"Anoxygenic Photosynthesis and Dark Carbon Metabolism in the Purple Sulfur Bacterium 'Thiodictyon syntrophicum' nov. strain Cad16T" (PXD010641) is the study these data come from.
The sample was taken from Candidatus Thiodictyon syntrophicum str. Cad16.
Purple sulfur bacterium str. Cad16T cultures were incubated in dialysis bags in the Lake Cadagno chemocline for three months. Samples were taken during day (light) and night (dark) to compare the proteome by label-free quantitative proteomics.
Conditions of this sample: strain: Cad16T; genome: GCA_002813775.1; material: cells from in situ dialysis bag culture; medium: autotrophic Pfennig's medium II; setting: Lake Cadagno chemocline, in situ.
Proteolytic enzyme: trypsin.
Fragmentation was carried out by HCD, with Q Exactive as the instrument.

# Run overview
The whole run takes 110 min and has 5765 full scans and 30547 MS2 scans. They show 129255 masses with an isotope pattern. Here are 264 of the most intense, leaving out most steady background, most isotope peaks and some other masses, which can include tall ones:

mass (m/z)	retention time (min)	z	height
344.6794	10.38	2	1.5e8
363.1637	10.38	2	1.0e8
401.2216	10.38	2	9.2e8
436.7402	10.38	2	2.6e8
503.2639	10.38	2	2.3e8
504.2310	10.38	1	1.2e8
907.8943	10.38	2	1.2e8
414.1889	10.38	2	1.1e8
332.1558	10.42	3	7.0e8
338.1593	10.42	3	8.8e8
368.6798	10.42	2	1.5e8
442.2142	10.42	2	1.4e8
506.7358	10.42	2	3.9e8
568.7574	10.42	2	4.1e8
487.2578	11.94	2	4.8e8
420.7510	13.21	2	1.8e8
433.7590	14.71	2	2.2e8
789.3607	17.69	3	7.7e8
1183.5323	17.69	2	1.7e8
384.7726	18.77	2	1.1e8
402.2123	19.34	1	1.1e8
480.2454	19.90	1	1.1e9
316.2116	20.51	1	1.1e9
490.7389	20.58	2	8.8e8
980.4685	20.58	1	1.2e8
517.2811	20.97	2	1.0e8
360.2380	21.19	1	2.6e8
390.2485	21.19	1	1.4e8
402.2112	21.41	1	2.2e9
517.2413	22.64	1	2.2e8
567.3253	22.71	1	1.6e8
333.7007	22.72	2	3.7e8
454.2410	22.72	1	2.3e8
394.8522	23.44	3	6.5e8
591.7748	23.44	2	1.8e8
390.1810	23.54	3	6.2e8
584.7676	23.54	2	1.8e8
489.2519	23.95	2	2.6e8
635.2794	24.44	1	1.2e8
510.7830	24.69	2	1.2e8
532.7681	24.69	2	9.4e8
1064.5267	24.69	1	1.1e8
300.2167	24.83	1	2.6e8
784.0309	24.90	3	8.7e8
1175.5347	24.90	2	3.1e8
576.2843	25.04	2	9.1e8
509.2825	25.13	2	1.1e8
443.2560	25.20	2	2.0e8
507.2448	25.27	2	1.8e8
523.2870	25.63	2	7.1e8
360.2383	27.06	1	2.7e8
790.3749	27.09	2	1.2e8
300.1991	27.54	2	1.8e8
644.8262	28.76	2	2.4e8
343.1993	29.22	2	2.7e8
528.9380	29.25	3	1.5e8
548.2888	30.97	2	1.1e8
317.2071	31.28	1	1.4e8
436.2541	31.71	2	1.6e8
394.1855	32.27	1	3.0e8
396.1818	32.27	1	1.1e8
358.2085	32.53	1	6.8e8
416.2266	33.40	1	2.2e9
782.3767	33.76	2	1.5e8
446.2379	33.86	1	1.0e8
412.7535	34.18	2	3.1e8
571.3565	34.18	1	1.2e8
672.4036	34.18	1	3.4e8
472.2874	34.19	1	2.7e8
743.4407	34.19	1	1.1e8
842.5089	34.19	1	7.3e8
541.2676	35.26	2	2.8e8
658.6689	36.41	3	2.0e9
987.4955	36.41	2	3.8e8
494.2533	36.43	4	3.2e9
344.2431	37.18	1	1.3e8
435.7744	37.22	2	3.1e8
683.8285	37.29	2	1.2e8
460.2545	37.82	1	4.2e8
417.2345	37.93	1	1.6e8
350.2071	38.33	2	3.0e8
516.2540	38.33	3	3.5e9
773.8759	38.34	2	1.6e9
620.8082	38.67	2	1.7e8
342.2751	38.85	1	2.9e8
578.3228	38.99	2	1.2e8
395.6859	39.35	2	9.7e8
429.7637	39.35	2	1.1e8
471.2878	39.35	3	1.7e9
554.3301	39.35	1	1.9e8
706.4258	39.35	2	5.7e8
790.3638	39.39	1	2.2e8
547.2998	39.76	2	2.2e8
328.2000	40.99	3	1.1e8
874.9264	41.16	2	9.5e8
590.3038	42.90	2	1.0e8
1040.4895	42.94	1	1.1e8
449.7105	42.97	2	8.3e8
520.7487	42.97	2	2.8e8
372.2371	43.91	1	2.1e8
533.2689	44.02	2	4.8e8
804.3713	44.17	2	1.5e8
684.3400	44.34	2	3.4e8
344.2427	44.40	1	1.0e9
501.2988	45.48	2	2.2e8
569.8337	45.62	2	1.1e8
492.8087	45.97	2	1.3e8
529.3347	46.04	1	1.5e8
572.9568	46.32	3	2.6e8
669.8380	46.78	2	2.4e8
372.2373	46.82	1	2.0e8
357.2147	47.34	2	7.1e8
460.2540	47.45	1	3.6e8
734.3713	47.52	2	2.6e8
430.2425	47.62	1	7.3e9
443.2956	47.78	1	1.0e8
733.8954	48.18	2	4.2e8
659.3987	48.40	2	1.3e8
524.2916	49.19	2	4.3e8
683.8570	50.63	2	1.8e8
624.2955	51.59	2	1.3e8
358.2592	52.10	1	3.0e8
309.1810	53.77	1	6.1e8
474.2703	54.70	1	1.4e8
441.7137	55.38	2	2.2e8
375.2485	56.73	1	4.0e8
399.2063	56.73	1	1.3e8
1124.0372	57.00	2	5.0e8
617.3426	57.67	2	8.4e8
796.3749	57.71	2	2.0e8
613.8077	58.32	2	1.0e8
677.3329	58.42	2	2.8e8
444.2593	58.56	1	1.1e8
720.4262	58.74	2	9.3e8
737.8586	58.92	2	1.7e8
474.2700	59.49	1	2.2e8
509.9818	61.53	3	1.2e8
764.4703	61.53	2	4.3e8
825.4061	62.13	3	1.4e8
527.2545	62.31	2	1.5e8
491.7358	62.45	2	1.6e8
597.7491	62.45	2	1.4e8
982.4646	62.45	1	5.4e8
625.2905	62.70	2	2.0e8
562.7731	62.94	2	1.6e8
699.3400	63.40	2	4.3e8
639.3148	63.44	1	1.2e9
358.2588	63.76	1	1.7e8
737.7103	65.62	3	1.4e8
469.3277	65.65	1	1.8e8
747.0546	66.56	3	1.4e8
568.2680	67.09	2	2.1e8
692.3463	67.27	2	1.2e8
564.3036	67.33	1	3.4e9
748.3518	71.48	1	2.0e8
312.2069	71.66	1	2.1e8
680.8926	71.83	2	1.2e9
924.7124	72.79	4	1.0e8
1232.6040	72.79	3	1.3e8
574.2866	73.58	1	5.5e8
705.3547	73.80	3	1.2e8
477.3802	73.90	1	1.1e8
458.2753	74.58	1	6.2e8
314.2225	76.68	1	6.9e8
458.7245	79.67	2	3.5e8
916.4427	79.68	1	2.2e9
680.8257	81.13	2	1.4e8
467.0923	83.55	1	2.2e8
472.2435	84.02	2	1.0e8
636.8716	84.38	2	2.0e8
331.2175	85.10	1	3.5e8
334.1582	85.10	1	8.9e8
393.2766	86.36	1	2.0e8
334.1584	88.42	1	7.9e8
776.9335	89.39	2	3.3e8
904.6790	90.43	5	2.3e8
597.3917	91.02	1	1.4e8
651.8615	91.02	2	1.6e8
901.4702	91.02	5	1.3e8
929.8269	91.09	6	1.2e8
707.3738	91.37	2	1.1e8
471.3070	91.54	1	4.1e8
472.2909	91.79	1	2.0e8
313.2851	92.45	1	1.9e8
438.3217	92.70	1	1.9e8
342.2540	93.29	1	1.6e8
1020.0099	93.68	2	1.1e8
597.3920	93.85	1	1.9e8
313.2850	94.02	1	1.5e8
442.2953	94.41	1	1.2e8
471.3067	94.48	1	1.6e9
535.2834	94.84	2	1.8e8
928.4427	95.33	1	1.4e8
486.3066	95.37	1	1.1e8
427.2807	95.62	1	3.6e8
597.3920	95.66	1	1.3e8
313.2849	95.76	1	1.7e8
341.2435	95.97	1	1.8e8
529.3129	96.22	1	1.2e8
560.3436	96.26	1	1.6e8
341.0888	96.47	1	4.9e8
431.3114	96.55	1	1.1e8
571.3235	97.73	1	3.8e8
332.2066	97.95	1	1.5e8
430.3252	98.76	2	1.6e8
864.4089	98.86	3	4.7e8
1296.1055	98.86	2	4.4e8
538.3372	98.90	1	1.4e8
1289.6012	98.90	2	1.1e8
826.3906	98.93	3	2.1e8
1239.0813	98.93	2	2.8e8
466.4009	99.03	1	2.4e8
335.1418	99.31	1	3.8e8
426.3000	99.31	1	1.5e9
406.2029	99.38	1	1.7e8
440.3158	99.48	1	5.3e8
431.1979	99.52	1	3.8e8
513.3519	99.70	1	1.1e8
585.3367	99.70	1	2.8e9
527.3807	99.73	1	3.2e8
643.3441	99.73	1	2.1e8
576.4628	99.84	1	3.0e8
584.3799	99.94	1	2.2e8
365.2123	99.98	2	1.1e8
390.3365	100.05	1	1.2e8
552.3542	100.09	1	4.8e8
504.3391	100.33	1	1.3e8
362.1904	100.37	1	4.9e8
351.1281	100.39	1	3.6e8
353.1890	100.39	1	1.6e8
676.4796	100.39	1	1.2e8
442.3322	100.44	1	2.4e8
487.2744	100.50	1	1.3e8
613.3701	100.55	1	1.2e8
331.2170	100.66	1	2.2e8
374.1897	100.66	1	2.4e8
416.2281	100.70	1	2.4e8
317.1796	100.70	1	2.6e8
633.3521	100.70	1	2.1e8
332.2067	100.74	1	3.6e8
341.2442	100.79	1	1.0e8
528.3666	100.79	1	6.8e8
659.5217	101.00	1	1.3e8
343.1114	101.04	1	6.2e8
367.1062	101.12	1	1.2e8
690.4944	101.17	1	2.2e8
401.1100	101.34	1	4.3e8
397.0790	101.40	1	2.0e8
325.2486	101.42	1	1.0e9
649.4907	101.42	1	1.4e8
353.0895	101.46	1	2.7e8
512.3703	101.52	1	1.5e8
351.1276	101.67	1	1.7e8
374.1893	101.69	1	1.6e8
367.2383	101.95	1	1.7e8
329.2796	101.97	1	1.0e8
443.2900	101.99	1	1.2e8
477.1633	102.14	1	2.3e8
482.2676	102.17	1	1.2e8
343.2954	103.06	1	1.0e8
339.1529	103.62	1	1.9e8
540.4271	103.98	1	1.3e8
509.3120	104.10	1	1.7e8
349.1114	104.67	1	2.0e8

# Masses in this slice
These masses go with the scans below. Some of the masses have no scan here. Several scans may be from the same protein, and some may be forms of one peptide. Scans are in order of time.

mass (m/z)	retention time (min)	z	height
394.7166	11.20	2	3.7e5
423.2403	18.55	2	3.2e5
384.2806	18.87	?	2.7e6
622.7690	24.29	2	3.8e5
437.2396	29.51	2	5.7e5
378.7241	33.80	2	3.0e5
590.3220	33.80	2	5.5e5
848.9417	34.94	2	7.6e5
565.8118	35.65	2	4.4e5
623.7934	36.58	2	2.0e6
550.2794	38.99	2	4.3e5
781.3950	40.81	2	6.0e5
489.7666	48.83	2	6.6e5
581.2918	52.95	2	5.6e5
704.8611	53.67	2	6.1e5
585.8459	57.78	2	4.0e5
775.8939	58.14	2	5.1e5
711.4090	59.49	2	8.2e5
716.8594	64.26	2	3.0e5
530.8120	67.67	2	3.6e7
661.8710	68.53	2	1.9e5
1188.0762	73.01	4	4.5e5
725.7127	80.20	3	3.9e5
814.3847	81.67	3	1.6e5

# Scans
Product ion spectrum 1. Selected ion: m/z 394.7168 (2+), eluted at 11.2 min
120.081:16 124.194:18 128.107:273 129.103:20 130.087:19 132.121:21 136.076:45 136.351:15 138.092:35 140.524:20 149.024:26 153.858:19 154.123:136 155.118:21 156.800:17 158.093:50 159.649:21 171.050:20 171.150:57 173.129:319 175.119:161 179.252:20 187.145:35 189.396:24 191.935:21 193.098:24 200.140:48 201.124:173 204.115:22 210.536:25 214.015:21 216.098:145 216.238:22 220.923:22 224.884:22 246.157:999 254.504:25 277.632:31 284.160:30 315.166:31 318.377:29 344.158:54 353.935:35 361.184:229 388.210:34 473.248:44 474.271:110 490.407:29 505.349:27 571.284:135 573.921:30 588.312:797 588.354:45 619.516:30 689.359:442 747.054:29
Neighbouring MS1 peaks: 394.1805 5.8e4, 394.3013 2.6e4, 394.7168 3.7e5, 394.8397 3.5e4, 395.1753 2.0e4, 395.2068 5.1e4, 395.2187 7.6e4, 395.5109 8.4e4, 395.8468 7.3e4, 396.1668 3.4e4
Leading candidate: VTNIDAR
Estimated confidence: high, 99%
Fragment annotation:
| m/z | ion |
|---|---|
| 158.09 | y1-NH3 |
| 173.13 | a2 |
| 175.12 | y1 |
| 201.12 | b2 |
| 216.10 | internal-TN |
| 246.16 | y2 |
| 315.17 | b3 |
| 344.16 | y3-NH3 |
| 361.18 | y3 |
| 474.27 | y4 |
| 571.28 | y5-NH3 |
| 588.31 | y5 |
| 689.36 | y6 |

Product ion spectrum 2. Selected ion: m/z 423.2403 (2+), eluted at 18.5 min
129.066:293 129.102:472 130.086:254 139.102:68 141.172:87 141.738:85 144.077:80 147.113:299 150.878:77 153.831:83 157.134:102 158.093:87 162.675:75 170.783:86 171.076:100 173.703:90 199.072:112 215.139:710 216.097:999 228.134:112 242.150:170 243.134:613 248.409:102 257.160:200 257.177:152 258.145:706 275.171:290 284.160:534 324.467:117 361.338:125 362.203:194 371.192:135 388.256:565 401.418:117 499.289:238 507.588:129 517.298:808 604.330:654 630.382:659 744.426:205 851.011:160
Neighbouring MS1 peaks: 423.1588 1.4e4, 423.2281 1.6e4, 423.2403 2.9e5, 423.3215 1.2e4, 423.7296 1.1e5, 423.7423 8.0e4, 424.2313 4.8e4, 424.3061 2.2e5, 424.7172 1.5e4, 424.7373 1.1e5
Leading candidate: TNIEIQK
Estimated confidence: high, 99%
Fragment annotation:
| m/z | ion |
|---|---|
| 129.10 | y1-H2O |
| 130.09 | y1-NH3 |
| 147.11 | y1 |
| 199.07 | b2-NH3 |
| 215.14 | internal-IE-CO |
| 216.10 | b2 |
| 228.13 | internal-NI |
| 242.15 | internal-IQ |
| 243.13 | internal-IE |
| 257.16 | y2-H2O |
| 258.15 | y2-NH3 |
| 275.17 | y2 |
| 371.19 | internal-EIQ |
| 388.26 | y3 |
| 499.29 | y4-H2O |
| 517.30 | y4 |
| 630.38 | y5 |
| 744.43 | y6 |

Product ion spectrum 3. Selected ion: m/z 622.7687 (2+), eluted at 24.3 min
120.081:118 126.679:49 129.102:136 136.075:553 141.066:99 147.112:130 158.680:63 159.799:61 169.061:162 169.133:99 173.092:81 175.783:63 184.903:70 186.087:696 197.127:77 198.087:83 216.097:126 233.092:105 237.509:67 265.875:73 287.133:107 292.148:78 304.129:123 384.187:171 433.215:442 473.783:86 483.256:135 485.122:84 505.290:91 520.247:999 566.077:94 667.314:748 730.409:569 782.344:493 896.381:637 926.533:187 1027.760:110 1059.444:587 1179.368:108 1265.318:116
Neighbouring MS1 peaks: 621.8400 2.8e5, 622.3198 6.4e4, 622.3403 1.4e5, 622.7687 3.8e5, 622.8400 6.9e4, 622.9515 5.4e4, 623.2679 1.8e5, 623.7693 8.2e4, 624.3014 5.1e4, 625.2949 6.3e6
Leading candidate: ANYNDFSSNGR
Estimated confidence: high, 99%
Fragment annotation:
| m/z | ion |
|---|---|
| 120.08 | immonium F |
| 136.08 | immonium Y |
| 169.06 | b2-NH3 |
| 186.09 | b2 |
| 433.22 | y4 |
| 520.25 | y5 |
| 667.31 | y6 |
| 782.34 | y7 |
| 896.38 | y8 |
| 1059.44 | y9 |

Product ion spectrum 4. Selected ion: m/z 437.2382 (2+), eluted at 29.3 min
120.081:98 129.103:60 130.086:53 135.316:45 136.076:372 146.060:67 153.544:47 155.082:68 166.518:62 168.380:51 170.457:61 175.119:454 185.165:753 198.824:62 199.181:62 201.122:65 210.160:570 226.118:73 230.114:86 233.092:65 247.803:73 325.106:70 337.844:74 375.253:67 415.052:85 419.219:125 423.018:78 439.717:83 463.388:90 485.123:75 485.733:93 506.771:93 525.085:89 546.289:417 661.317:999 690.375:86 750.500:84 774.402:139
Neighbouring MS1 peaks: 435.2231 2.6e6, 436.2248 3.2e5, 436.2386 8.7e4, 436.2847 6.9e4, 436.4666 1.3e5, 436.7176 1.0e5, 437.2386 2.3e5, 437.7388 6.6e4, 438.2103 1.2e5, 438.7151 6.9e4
Leading candidate: VIDELER
Estimated confidence: fairly high, 85%
Not ruled out: VLDELER (very low, 10%)
I/L variants: identical fragment masses.
Fragment annotation (best match):
| m/z | ion |
|---|---|
| 175.12 | y1 |
| 185.17 | a2 |
| 546.29 | y4 |
| 661.32 | y5 |
| 774.40 | y6 |

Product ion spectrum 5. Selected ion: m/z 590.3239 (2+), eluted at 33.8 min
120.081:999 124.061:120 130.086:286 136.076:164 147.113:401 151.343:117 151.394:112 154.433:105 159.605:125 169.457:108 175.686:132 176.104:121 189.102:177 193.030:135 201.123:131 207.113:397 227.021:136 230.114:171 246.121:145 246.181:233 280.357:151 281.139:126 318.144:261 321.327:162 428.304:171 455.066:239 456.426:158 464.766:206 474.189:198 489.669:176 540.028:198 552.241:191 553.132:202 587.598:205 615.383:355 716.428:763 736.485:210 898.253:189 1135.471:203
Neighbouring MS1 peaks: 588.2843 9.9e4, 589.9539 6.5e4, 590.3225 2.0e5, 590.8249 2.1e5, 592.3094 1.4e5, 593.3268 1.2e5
Leading candidate: FSTQTGQALVK
Estimated confidence: medium, 75%
Not ruled out: anything else (very low, 25%)
Fragment annotation:
| m/z | ion |
|---|---|
| 120.08 | immonium F |
| 130.09 | y1-NH3 |
| 147.11 | y1 |
| 207.11 | a2 |
| 230.11 | internal-TQ |
| 246.18 | y2 |
| 318.14 | b3-H2O |
| 464.77 | y9-NH3++ |
| 615.38 | y6 |
| 716.43 | y7 |

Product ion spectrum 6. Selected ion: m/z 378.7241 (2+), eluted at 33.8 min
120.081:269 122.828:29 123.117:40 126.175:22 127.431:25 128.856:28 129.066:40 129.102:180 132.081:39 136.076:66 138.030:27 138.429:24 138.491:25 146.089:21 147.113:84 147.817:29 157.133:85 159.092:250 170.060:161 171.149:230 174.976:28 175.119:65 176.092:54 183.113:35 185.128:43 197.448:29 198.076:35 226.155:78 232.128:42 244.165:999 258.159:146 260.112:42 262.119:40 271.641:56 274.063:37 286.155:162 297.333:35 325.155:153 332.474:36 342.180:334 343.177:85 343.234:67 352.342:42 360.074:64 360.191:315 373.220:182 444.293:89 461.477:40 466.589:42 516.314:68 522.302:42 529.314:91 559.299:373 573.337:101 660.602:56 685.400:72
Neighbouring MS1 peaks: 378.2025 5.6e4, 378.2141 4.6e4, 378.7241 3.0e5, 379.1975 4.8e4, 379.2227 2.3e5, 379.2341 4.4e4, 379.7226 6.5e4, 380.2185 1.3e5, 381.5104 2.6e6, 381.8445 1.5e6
Leading candidate: AGVWVPK
Estimated confidence: high, 99%
Fragment annotation:
| m/z | ion |
|---|---|
| 129.07 | b2 |
| 129.10 | y1-H2O |
| 147.11 | y1 |
| 159.09 | immonium W |
| 226.16 | y2-H2O |
| 244.17 | y2 |
| 343.18 | internal-GVW |
| 343.23 | y3 |
| 529.31 | y4 |
| 685.40 | y6 |

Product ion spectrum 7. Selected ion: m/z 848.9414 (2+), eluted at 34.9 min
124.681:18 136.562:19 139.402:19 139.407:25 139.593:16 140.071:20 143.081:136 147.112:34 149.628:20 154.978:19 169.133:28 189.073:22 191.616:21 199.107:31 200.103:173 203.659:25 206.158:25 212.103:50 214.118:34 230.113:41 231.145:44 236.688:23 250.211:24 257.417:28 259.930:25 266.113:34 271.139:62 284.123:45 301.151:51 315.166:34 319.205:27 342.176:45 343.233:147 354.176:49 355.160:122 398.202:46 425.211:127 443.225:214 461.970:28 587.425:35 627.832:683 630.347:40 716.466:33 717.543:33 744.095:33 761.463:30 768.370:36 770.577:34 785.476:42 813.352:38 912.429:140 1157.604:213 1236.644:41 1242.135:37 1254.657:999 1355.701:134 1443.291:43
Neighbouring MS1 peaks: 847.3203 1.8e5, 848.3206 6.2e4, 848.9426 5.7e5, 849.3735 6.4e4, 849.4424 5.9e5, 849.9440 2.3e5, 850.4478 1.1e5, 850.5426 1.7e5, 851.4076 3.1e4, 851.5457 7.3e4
Leading candidate: AAAQTPPTETVSAEPVK
Estimated confidence: high, 99%
Fragment annotation:
| m/z | ion |
|---|---|
| 143.08 | b2 |
| 147.11 | y1 |
| 199.11 | internal-TP |
| 200.10 | internal-AQ |
| 212.10 | internal-QT-H2O |
| 214.12 | b3 |
| 230.11 | internal-QT |
| 271.14 | internal-AAQ |
| 301.15 | internal-AQT |
| 342.18 | b4 |
| 343.23 | y3 |
| 398.20 | internal-AQTP |
| 425.21 | b5-H2O |
| 443.23 | b5 |
| 627.83 | y12++ |
| 630.35 | y6 |
| 1157.60 | y11 |
| 1236.64 | y12-H2O |
| 1254.66 | y12 |
| 1355.70 | y13 |

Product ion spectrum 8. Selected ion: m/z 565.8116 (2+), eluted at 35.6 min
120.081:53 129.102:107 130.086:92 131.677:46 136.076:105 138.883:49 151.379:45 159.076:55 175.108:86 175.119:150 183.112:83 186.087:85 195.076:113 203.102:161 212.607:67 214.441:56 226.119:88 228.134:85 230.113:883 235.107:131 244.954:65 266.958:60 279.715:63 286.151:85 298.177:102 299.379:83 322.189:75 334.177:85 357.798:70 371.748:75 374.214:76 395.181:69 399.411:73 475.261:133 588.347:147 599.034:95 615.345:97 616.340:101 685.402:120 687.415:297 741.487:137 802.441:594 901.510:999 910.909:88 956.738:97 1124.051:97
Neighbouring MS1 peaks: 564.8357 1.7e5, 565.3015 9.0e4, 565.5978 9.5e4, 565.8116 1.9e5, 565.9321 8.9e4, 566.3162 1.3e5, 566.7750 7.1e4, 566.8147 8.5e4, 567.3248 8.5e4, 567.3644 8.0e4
Leading candidate: TQVDVLTAQR
Estimated confidence: high, 99%
Fragment annotation:
| m/z | ion |
|---|---|
| 175.12 | y1 |
| 228.13 | internal-QV |
| 230.11 | b2 |
| 286.15 | y2-NH3 |
| 374.21 | y3 |
| 475.26 | y4 |
| 588.35 | y5 |
| 687.42 | y6 |
| 802.44 | y7 |
| 901.51 | y8 |

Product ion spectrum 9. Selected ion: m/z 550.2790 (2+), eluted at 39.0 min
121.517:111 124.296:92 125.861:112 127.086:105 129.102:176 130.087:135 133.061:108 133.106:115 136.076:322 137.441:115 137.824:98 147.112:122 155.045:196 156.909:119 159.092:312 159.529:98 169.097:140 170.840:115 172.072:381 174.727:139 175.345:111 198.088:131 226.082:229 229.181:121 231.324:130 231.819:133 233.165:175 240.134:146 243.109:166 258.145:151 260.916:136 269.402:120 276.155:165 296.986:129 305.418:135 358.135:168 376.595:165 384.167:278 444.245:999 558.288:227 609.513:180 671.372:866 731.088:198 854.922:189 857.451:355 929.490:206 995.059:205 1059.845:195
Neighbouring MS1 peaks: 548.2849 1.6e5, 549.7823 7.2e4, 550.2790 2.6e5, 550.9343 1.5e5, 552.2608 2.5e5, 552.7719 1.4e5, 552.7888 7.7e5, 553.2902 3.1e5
Leading candidate: GNAWLNPAEK
Estimated confidence: high, 99%
Fragment annotation:
| m/z | ion |
|---|---|
| 129.10 | y1-H2O |
| 130.09 | y1-NH3 |
| 147.11 | y1 |
| 155.05 | b2-NH3 |
| 159.09 | immonium W |
| 169.10 | internal-PA |
| 172.07 | b2 |
| 226.08 | b3-NH3 |
| 243.11 | b3 |
| 258.15 | y2-H2O |
| 276.16 | y2 |
| 444.25 | y4 |
| 558.29 | y5 |
| 671.37 | y6 |
| 857.45 | y7 |

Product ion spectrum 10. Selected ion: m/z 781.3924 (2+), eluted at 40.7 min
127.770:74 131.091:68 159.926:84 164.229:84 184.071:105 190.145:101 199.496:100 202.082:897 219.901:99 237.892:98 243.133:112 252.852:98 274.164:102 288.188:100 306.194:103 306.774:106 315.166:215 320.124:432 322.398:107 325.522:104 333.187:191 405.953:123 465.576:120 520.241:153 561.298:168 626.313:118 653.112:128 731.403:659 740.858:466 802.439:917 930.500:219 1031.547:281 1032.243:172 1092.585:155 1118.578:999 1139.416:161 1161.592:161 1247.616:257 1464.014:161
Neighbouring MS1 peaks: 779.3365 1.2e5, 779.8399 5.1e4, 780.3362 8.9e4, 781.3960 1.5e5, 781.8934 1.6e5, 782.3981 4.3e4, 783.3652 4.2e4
Leading candidate: SNLESTQAGLEVGTR
Estimated confidence: high, 99%
Fragment annotation:
| m/z | ion |
|---|---|
| 184.07 | b2-H2O |
| 202.08 | b2 |
| 243.13 | internal-LE |
| 315.17 | b3 |
| 333.19 | y3 |
| 561.30 | y5 |
| 731.40 | y7 |
| 802.44 | y8 |
| 930.50 | y9 |
| 1031.55 | y10 |
| 1118.58 | y11 |
| 1247.62 | y12 |

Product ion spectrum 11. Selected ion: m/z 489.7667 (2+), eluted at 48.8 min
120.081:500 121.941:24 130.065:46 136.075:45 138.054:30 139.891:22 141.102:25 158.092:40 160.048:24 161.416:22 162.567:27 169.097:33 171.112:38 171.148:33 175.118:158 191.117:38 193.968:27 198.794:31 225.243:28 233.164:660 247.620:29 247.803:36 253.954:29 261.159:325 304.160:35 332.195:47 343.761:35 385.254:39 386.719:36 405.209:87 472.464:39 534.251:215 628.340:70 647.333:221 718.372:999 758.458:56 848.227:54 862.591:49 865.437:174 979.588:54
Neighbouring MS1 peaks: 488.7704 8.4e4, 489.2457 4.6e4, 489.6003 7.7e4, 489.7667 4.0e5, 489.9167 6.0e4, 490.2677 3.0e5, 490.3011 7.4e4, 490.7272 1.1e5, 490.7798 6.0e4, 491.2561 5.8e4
Leading candidate: LFALETER
Estimated confidence: high, 99%
Fragment annotation:
| m/z | ion |
|---|---|
| 120.08 | immonium F |
| 158.09 | y1-NH3 |
| 175.12 | y1 |
| 233.16 | a2 |
| 261.16 | b2 |
| 304.16 | y2 |
| 332.20 | b3 |
| 405.21 | y3 |
| 534.25 | y4 |
| 647.33 | y5 |
| 718.37 | y6 |
| 865.44 | y7 |

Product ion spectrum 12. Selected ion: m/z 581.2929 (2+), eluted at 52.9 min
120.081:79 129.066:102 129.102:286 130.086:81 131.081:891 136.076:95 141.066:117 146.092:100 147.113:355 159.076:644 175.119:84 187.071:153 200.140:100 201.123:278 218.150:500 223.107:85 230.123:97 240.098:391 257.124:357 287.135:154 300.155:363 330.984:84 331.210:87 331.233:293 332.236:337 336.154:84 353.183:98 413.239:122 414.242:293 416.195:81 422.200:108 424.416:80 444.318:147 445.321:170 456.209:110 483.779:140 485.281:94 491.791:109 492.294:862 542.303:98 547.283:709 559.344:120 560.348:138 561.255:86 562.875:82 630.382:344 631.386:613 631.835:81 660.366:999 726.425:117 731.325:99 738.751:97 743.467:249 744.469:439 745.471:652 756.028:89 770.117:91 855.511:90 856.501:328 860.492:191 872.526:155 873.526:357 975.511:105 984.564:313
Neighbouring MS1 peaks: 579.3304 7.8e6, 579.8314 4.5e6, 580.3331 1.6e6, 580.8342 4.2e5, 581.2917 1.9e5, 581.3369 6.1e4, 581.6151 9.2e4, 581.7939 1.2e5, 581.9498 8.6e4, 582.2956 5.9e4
Leading candidate: GEDSLLSEVGR
Estimated confidence: high, 99%
Fragment annotation:
| m/z | ion |
|---|---|
| 159.08 | a2 |
| 175.12 | y1 |
| 187.07 | b2 |
| 331.21 | y3 |
| 547.28 | y5 |
| 660.37 | y6 |
| 860.49 | y8 |
| 975.51 | y9 |

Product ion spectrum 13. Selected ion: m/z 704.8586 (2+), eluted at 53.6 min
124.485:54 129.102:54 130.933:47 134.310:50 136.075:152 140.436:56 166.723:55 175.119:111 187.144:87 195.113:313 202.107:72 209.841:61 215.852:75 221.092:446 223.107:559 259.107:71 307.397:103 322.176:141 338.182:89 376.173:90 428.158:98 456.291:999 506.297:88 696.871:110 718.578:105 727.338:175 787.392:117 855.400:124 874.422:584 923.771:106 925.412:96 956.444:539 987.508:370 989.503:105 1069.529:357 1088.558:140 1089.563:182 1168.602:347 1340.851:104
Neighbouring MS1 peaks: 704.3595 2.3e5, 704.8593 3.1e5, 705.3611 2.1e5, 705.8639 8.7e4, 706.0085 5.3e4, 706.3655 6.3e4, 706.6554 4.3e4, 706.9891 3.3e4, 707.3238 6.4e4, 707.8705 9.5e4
Leading candidate: YGVTLSSEDPALR as its M+1 isotope
Estimated confidence: high, 99%
Fragment annotation:
| m/z | ion |
|---|---|
| 136.08 | immonium Y |
| 175.12 | y1 |
| 221.09 | b2 |
| 456.29 | y4 |
| 787.39 | y7 |
| 874.42 | y8 |
| 987.51 | y9 |
| 1088.56 | y10 |
| 1089.56 | y10 M+1 |

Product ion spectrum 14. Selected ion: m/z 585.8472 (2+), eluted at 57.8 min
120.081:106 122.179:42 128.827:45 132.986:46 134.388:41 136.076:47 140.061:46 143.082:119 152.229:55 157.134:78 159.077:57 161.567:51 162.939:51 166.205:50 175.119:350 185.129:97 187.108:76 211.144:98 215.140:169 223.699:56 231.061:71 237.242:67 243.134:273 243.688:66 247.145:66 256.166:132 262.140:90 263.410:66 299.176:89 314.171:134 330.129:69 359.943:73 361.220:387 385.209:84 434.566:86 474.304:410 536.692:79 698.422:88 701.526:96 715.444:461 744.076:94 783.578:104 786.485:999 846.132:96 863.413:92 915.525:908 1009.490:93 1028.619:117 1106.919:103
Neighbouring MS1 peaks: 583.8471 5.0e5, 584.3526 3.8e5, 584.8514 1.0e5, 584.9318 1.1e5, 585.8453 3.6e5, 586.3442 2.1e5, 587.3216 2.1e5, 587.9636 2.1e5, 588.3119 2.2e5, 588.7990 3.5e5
Leading candidate: AALEAQLISVR
Estimated confidence: high, 99%
Fragment annotation:
| m/z | ion |
|---|---|
| 143.08 | b2 |
| 157.13 | internal-AL-CO |
| 175.12 | y1 |
| 185.13 | internal-AL |
| 187.11 | internal-SV |
| 215.14 | internal-LE-CO |
| 243.13 | internal-LE |
| 256.17 | b3 |
| 314.17 | internal-ALE |
| 361.22 | y3 |
| 385.21 | b4 |
| 474.30 | y4 |
| 698.42 | y6-NH3 |
| 715.44 | y6 |
| 786.49 | y7 |
| 915.53 | y8 |
| 1028.62 | y9 |

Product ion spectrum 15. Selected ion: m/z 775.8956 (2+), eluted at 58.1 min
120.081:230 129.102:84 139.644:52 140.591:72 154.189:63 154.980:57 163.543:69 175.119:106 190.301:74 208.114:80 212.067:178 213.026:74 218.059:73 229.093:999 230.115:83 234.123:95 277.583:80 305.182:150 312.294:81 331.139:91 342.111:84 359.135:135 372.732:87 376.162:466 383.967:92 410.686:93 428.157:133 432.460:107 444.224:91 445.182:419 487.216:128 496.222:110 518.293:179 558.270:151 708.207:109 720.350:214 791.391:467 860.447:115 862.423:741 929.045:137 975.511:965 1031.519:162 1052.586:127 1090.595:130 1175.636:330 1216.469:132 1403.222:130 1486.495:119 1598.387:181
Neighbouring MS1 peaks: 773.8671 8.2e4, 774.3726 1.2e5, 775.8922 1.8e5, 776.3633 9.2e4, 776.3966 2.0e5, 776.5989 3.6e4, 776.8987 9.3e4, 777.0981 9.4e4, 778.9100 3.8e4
Leading candidate: NNFSIIAASDAAASAK
Estimated confidence: high, 99%
Fragment annotation:
| m/z | ion |
|---|---|
| 120.08 | immonium F |
| 129.10 | y1-H2O |
| 212.07 | b2-NH3 |
| 229.09 | b2 |
| 230.12 | internal-AAS |
| 305.18 | y3 |
| 359.14 | b3-NH3 |
| 376.16 | b3 |
| 445.18 | b4-H2O |
| 518.29 | y6 |
| 558.27 | b5-H2O |
| 720.35 | y8 |
| 791.39 | y9 |
| 862.42 | y10 |
| 975.51 | y11 |
| 1175.64 | y13 |

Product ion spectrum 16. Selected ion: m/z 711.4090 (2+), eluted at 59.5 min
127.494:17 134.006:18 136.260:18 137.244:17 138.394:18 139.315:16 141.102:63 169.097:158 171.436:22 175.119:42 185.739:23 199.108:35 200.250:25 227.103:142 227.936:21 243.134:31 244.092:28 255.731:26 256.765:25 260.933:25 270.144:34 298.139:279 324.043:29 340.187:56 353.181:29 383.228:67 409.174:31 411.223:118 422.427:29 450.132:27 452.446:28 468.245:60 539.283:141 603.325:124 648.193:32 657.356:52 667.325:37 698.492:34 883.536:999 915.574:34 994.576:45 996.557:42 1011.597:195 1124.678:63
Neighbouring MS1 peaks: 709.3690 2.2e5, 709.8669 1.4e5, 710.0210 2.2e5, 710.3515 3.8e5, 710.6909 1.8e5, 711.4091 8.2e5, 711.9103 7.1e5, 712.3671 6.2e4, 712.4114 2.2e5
Leading candidate: APEIQPLNTAVIR
Estimated confidence: fairly high, 90%
Fragment annotation:
| m/z | ion |
|---|---|
| 141.10 | a2 |
| 169.10 | b2 |
| 175.12 | y1 |
| 199.11 | internal-PE-CO |
| 227.10 | internal-PE |
| 243.13 | internal-EI |
| 270.14 | a3 |
| 298.14 | b3 |
| 340.19 | internal-PEI |
| 383.23 | a4 |
| 411.22 | b4 |
| 468.25 | internal-PEIQ |
| 539.28 | b5 |
| 883.54 | y8 |
| 994.58 | y9-NH3 |
| 1011.60 | y9 |
| 1124.68 | y10 |

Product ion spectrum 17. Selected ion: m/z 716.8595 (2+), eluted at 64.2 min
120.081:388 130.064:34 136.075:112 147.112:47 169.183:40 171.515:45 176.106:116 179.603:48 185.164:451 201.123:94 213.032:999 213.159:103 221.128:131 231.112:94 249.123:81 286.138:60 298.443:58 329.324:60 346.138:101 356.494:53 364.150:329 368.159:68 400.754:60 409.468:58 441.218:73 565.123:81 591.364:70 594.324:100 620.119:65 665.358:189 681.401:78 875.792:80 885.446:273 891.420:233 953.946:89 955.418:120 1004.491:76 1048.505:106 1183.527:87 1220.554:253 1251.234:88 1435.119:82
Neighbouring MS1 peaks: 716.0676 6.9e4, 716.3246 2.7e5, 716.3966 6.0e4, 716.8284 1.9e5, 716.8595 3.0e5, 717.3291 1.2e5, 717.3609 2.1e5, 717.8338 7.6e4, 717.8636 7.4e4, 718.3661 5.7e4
Leading candidate: VLGDYGYATAAFGK
Estimated confidence: fairly high, 90%
Fragment annotation:
| m/z | ion |
|---|---|
| 120.08 | immonium F |
| 136.08 | immonium Y |
| 147.11 | y1 |
| 185.16 | a2 |
| 213.16 | b2 |
| 286.14 | internal-LGD |
| 594.32 | y6 |
| 665.36 | y7 |
| 885.45 | y9 |
| 1048.51 | y10 |
| 1220.55 | y12 |
Apparently also in the isolation window: FTDLGIDDNFM(+15.99)K [z=2] - b2 249.12, b3 364.15, y3 441.22, y8 955.42, y10 1183.53

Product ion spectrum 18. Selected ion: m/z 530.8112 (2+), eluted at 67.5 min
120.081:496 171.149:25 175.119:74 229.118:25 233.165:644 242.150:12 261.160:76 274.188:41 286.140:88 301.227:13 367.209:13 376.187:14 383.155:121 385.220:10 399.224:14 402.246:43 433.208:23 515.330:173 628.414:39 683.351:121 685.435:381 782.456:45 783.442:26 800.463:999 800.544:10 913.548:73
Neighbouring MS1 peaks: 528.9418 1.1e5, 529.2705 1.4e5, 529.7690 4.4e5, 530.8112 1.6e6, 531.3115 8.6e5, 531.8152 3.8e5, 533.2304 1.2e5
Leading candidate: no reliable match

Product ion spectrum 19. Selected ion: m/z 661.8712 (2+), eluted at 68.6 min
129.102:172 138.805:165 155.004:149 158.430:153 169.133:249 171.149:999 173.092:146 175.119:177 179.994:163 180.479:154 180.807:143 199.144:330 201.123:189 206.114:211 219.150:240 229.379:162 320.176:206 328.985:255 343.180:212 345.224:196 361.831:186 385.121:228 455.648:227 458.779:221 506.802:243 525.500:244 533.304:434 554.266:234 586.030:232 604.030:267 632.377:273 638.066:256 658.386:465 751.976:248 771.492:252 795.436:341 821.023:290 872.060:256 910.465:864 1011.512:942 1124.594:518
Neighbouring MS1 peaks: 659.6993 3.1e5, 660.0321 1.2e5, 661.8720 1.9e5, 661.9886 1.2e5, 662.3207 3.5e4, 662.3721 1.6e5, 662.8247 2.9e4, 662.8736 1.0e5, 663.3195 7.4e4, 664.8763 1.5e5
Leading candidate: VVLTDYVGTLSR
Estimated confidence: high, 99%
Fragment annotation:
| m/z | ion |
|---|---|
| 171.15 | a2 |
| 175.12 | y1 |
| 199.14 | b2 |
| 201.12 | internal-LS |
| 533.30 | y5 |
| 632.38 | y6 |
| 795.44 | y7 |
| 910.47 | y8 |
| 1011.51 | y9 |
| 1124.59 | y10 |

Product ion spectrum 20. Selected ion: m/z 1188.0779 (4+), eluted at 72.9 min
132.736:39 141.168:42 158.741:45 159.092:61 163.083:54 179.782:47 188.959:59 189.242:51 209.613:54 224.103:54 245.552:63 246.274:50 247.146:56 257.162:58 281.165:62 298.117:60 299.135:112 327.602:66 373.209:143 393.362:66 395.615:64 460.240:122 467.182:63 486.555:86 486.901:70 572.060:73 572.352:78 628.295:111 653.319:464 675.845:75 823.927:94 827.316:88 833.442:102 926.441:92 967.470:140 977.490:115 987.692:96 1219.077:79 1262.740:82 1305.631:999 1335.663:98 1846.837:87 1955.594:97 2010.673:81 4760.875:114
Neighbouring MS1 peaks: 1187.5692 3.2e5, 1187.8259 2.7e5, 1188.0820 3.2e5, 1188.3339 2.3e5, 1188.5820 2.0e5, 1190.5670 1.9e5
Leading candidate: not identified

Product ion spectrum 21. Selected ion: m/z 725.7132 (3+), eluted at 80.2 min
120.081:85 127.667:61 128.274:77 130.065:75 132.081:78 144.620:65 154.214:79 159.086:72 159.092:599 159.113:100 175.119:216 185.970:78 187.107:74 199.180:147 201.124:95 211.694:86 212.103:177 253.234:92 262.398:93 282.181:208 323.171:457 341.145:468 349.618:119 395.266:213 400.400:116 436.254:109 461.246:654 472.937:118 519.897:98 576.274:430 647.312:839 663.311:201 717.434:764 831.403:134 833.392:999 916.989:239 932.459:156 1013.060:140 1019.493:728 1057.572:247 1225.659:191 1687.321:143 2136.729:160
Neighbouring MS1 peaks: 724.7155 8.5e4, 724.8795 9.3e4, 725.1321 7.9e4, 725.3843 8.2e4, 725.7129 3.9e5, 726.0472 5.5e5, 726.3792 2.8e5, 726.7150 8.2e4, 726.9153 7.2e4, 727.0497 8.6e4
Leading candidate: LPLAPPQPNEVSVWADSAQR
Estimated confidence: high, 98%
Fragment annotation:
| m/z | ion |
|---|---|
| 159.09 | immonium W |
| 159.11 | internal-VS-CO |
| 175.12 | y1 |
| 187.11 | internal-VS |
| 212.10 | internal-PN |
| 282.18 | internal-PLA |
| 323.17 | internal-PPQ |
| 341.15 | internal-PNE |
| 395.27 | b4 |
| 461.25 | y4 |
| 576.27 | y5 |
| 647.31 | y6 |
| 663.31 | internal-PPQPNE |
| 717.43 | b7 |
| 833.39 | y7 |
| 932.46 | y8 |
| 1019.49 | y9 |
| 1057.57 | b10 |
| 1225.66 | b12-H2O |

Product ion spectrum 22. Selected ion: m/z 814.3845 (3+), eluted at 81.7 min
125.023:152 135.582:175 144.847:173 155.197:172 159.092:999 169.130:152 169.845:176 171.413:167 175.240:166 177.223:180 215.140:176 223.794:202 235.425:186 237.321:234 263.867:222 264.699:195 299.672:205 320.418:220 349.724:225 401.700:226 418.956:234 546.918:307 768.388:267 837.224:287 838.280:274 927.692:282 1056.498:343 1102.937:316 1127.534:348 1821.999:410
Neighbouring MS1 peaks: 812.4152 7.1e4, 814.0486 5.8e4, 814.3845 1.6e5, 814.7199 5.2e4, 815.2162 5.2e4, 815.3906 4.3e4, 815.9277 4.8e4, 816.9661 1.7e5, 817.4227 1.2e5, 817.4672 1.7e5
Leading candidate: VDNIYHAGWAWAGDTPFQYTK as its M+1 isotope
Estimated confidence: low, 60%
Not ruled out: anything else (low, 40%)
Fragment annotation:
| m/z | ion |
|---|---|
| 159.09 | immonium W |
| 1056.50 | b9 |
| 1127.53 | b10 |

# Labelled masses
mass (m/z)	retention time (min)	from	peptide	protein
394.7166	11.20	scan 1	VTNIDAR	Uncharacterized protein (A0A2K8U7N5)
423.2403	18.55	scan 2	TNIEIQK	Type I secretion protein TolC (A0A2K8UCQ1)
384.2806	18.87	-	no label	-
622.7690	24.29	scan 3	ANYNDFSSNGR	Type I secretion protein TolC (A0A2K8UCQ1)
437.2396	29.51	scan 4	VIDELER	Arylsulfatase (A0A2K8UGM0)
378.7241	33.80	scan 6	AGVWVPK	Uncharacterized protein (A0A2K8U6Y8)
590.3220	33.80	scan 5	FSTQTGQALVK (uncertain)	Type I secretion protein TolC (A0A2K8UCQ1), if the peptide is right
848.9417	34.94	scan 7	AAAQTPPTETVSAEPVK	Uncharacterized protein (A0A2K8U7N5)
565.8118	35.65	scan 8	TQVDVLTAQR	Type I secretion protein TolC (A0A2K8UCQ1)
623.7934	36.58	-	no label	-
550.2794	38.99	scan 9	GNAWLNPAEK	Type I secretion protein TolC (A0A2K8UCQ1)
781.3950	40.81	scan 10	SNLESTQAGLEVGTR	Type I secretion protein TolC (A0A2K8UCQ1)
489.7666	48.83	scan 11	LFALETER	Uncharacterized protein (A0A2K8U7N5)
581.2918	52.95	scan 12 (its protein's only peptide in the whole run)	GEDSLLSEVGR	Acyl carrier protein (A0A2K8U374) (rests on one peptide)
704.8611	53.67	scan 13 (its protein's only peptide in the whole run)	YGVTLSSEDPALR as its M+1 isotope	Acyl carrier protein (A0A2K8U374) (rests on one peptide)
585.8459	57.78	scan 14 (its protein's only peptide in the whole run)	AALEAQLISVR	Conserved hypothetical protein CHP03032 domain-containing protein (A0A2K8UG24) (rests on one peptide)
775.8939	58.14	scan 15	NNFSIIAASDAAASAK	Type I secretion protein TolC (A0A2K8UCQ1)
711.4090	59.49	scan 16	APEIQPLNTAVIR	Uncharacterized protein (A0A2K8U6Y8)
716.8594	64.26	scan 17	VLGDYGYATAAFGK	Arylsulfatase (A0A2K8UGM0)
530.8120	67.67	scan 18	no label	-
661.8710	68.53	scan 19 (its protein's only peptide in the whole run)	VVLTDYVGTLSR	MazF family transcriptional regulator (A0A2K8UDW7) (rests on one peptide)
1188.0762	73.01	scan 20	no label	-
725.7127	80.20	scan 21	LPLAPPQPNEVSVWADSAQR	Type I secretion protein TolC (A0A2K8UCQ1)
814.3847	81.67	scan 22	VDNIYHAGWAWAGDTPFQYTK as its M+1 isotope (uncertain)	Arylsulfatase (A0A2K8UGM0), if the peptide is right

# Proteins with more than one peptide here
- Scans 1, 7 and 11: 3 peptides of Uncharacterized protein (THSYN_11810, A0A2K8U7N5, Candidatus Thiodictyon). These scans cover residues 34-41, 55-61 and 117-133 of its 136 residues.
- Scans 2, 3, 8, 9, 10, 15 and 21: 7 peptides of Type I secretion protein TolC (THSYN_21580, A0A2K8UCQ1, Candidatus Thiodictyon). These scans cover residues 74-84, 238-280, 380-404 and 442-451 of its 457 residues. Scan 5 may belong here too.
- Scans 4 and 17: 2 peptides of Arylsulfatase (THSYN_07015, A0A2K8UGM0, Candidatus Thiodictyon). These scans cover residues 152-165 and 346-352 of its 782 residues. Scan 22 may belong here too.
- Scans 6 and 16: 2 peptides of Uncharacterized protein (THSYN_07490, A0A2K8U6Y8, Candidatus Thiodictyon). These scans cover residues 28-40 and 57-63 of its 180 residues.
- Scans 12 and 13: 2 peptides of Acyl carrier protein (THSYN_03005, A0A2K8U374, Candidatus Thiodictyon). These scans cover residues 2-12 and 57-69 of its 86 residues.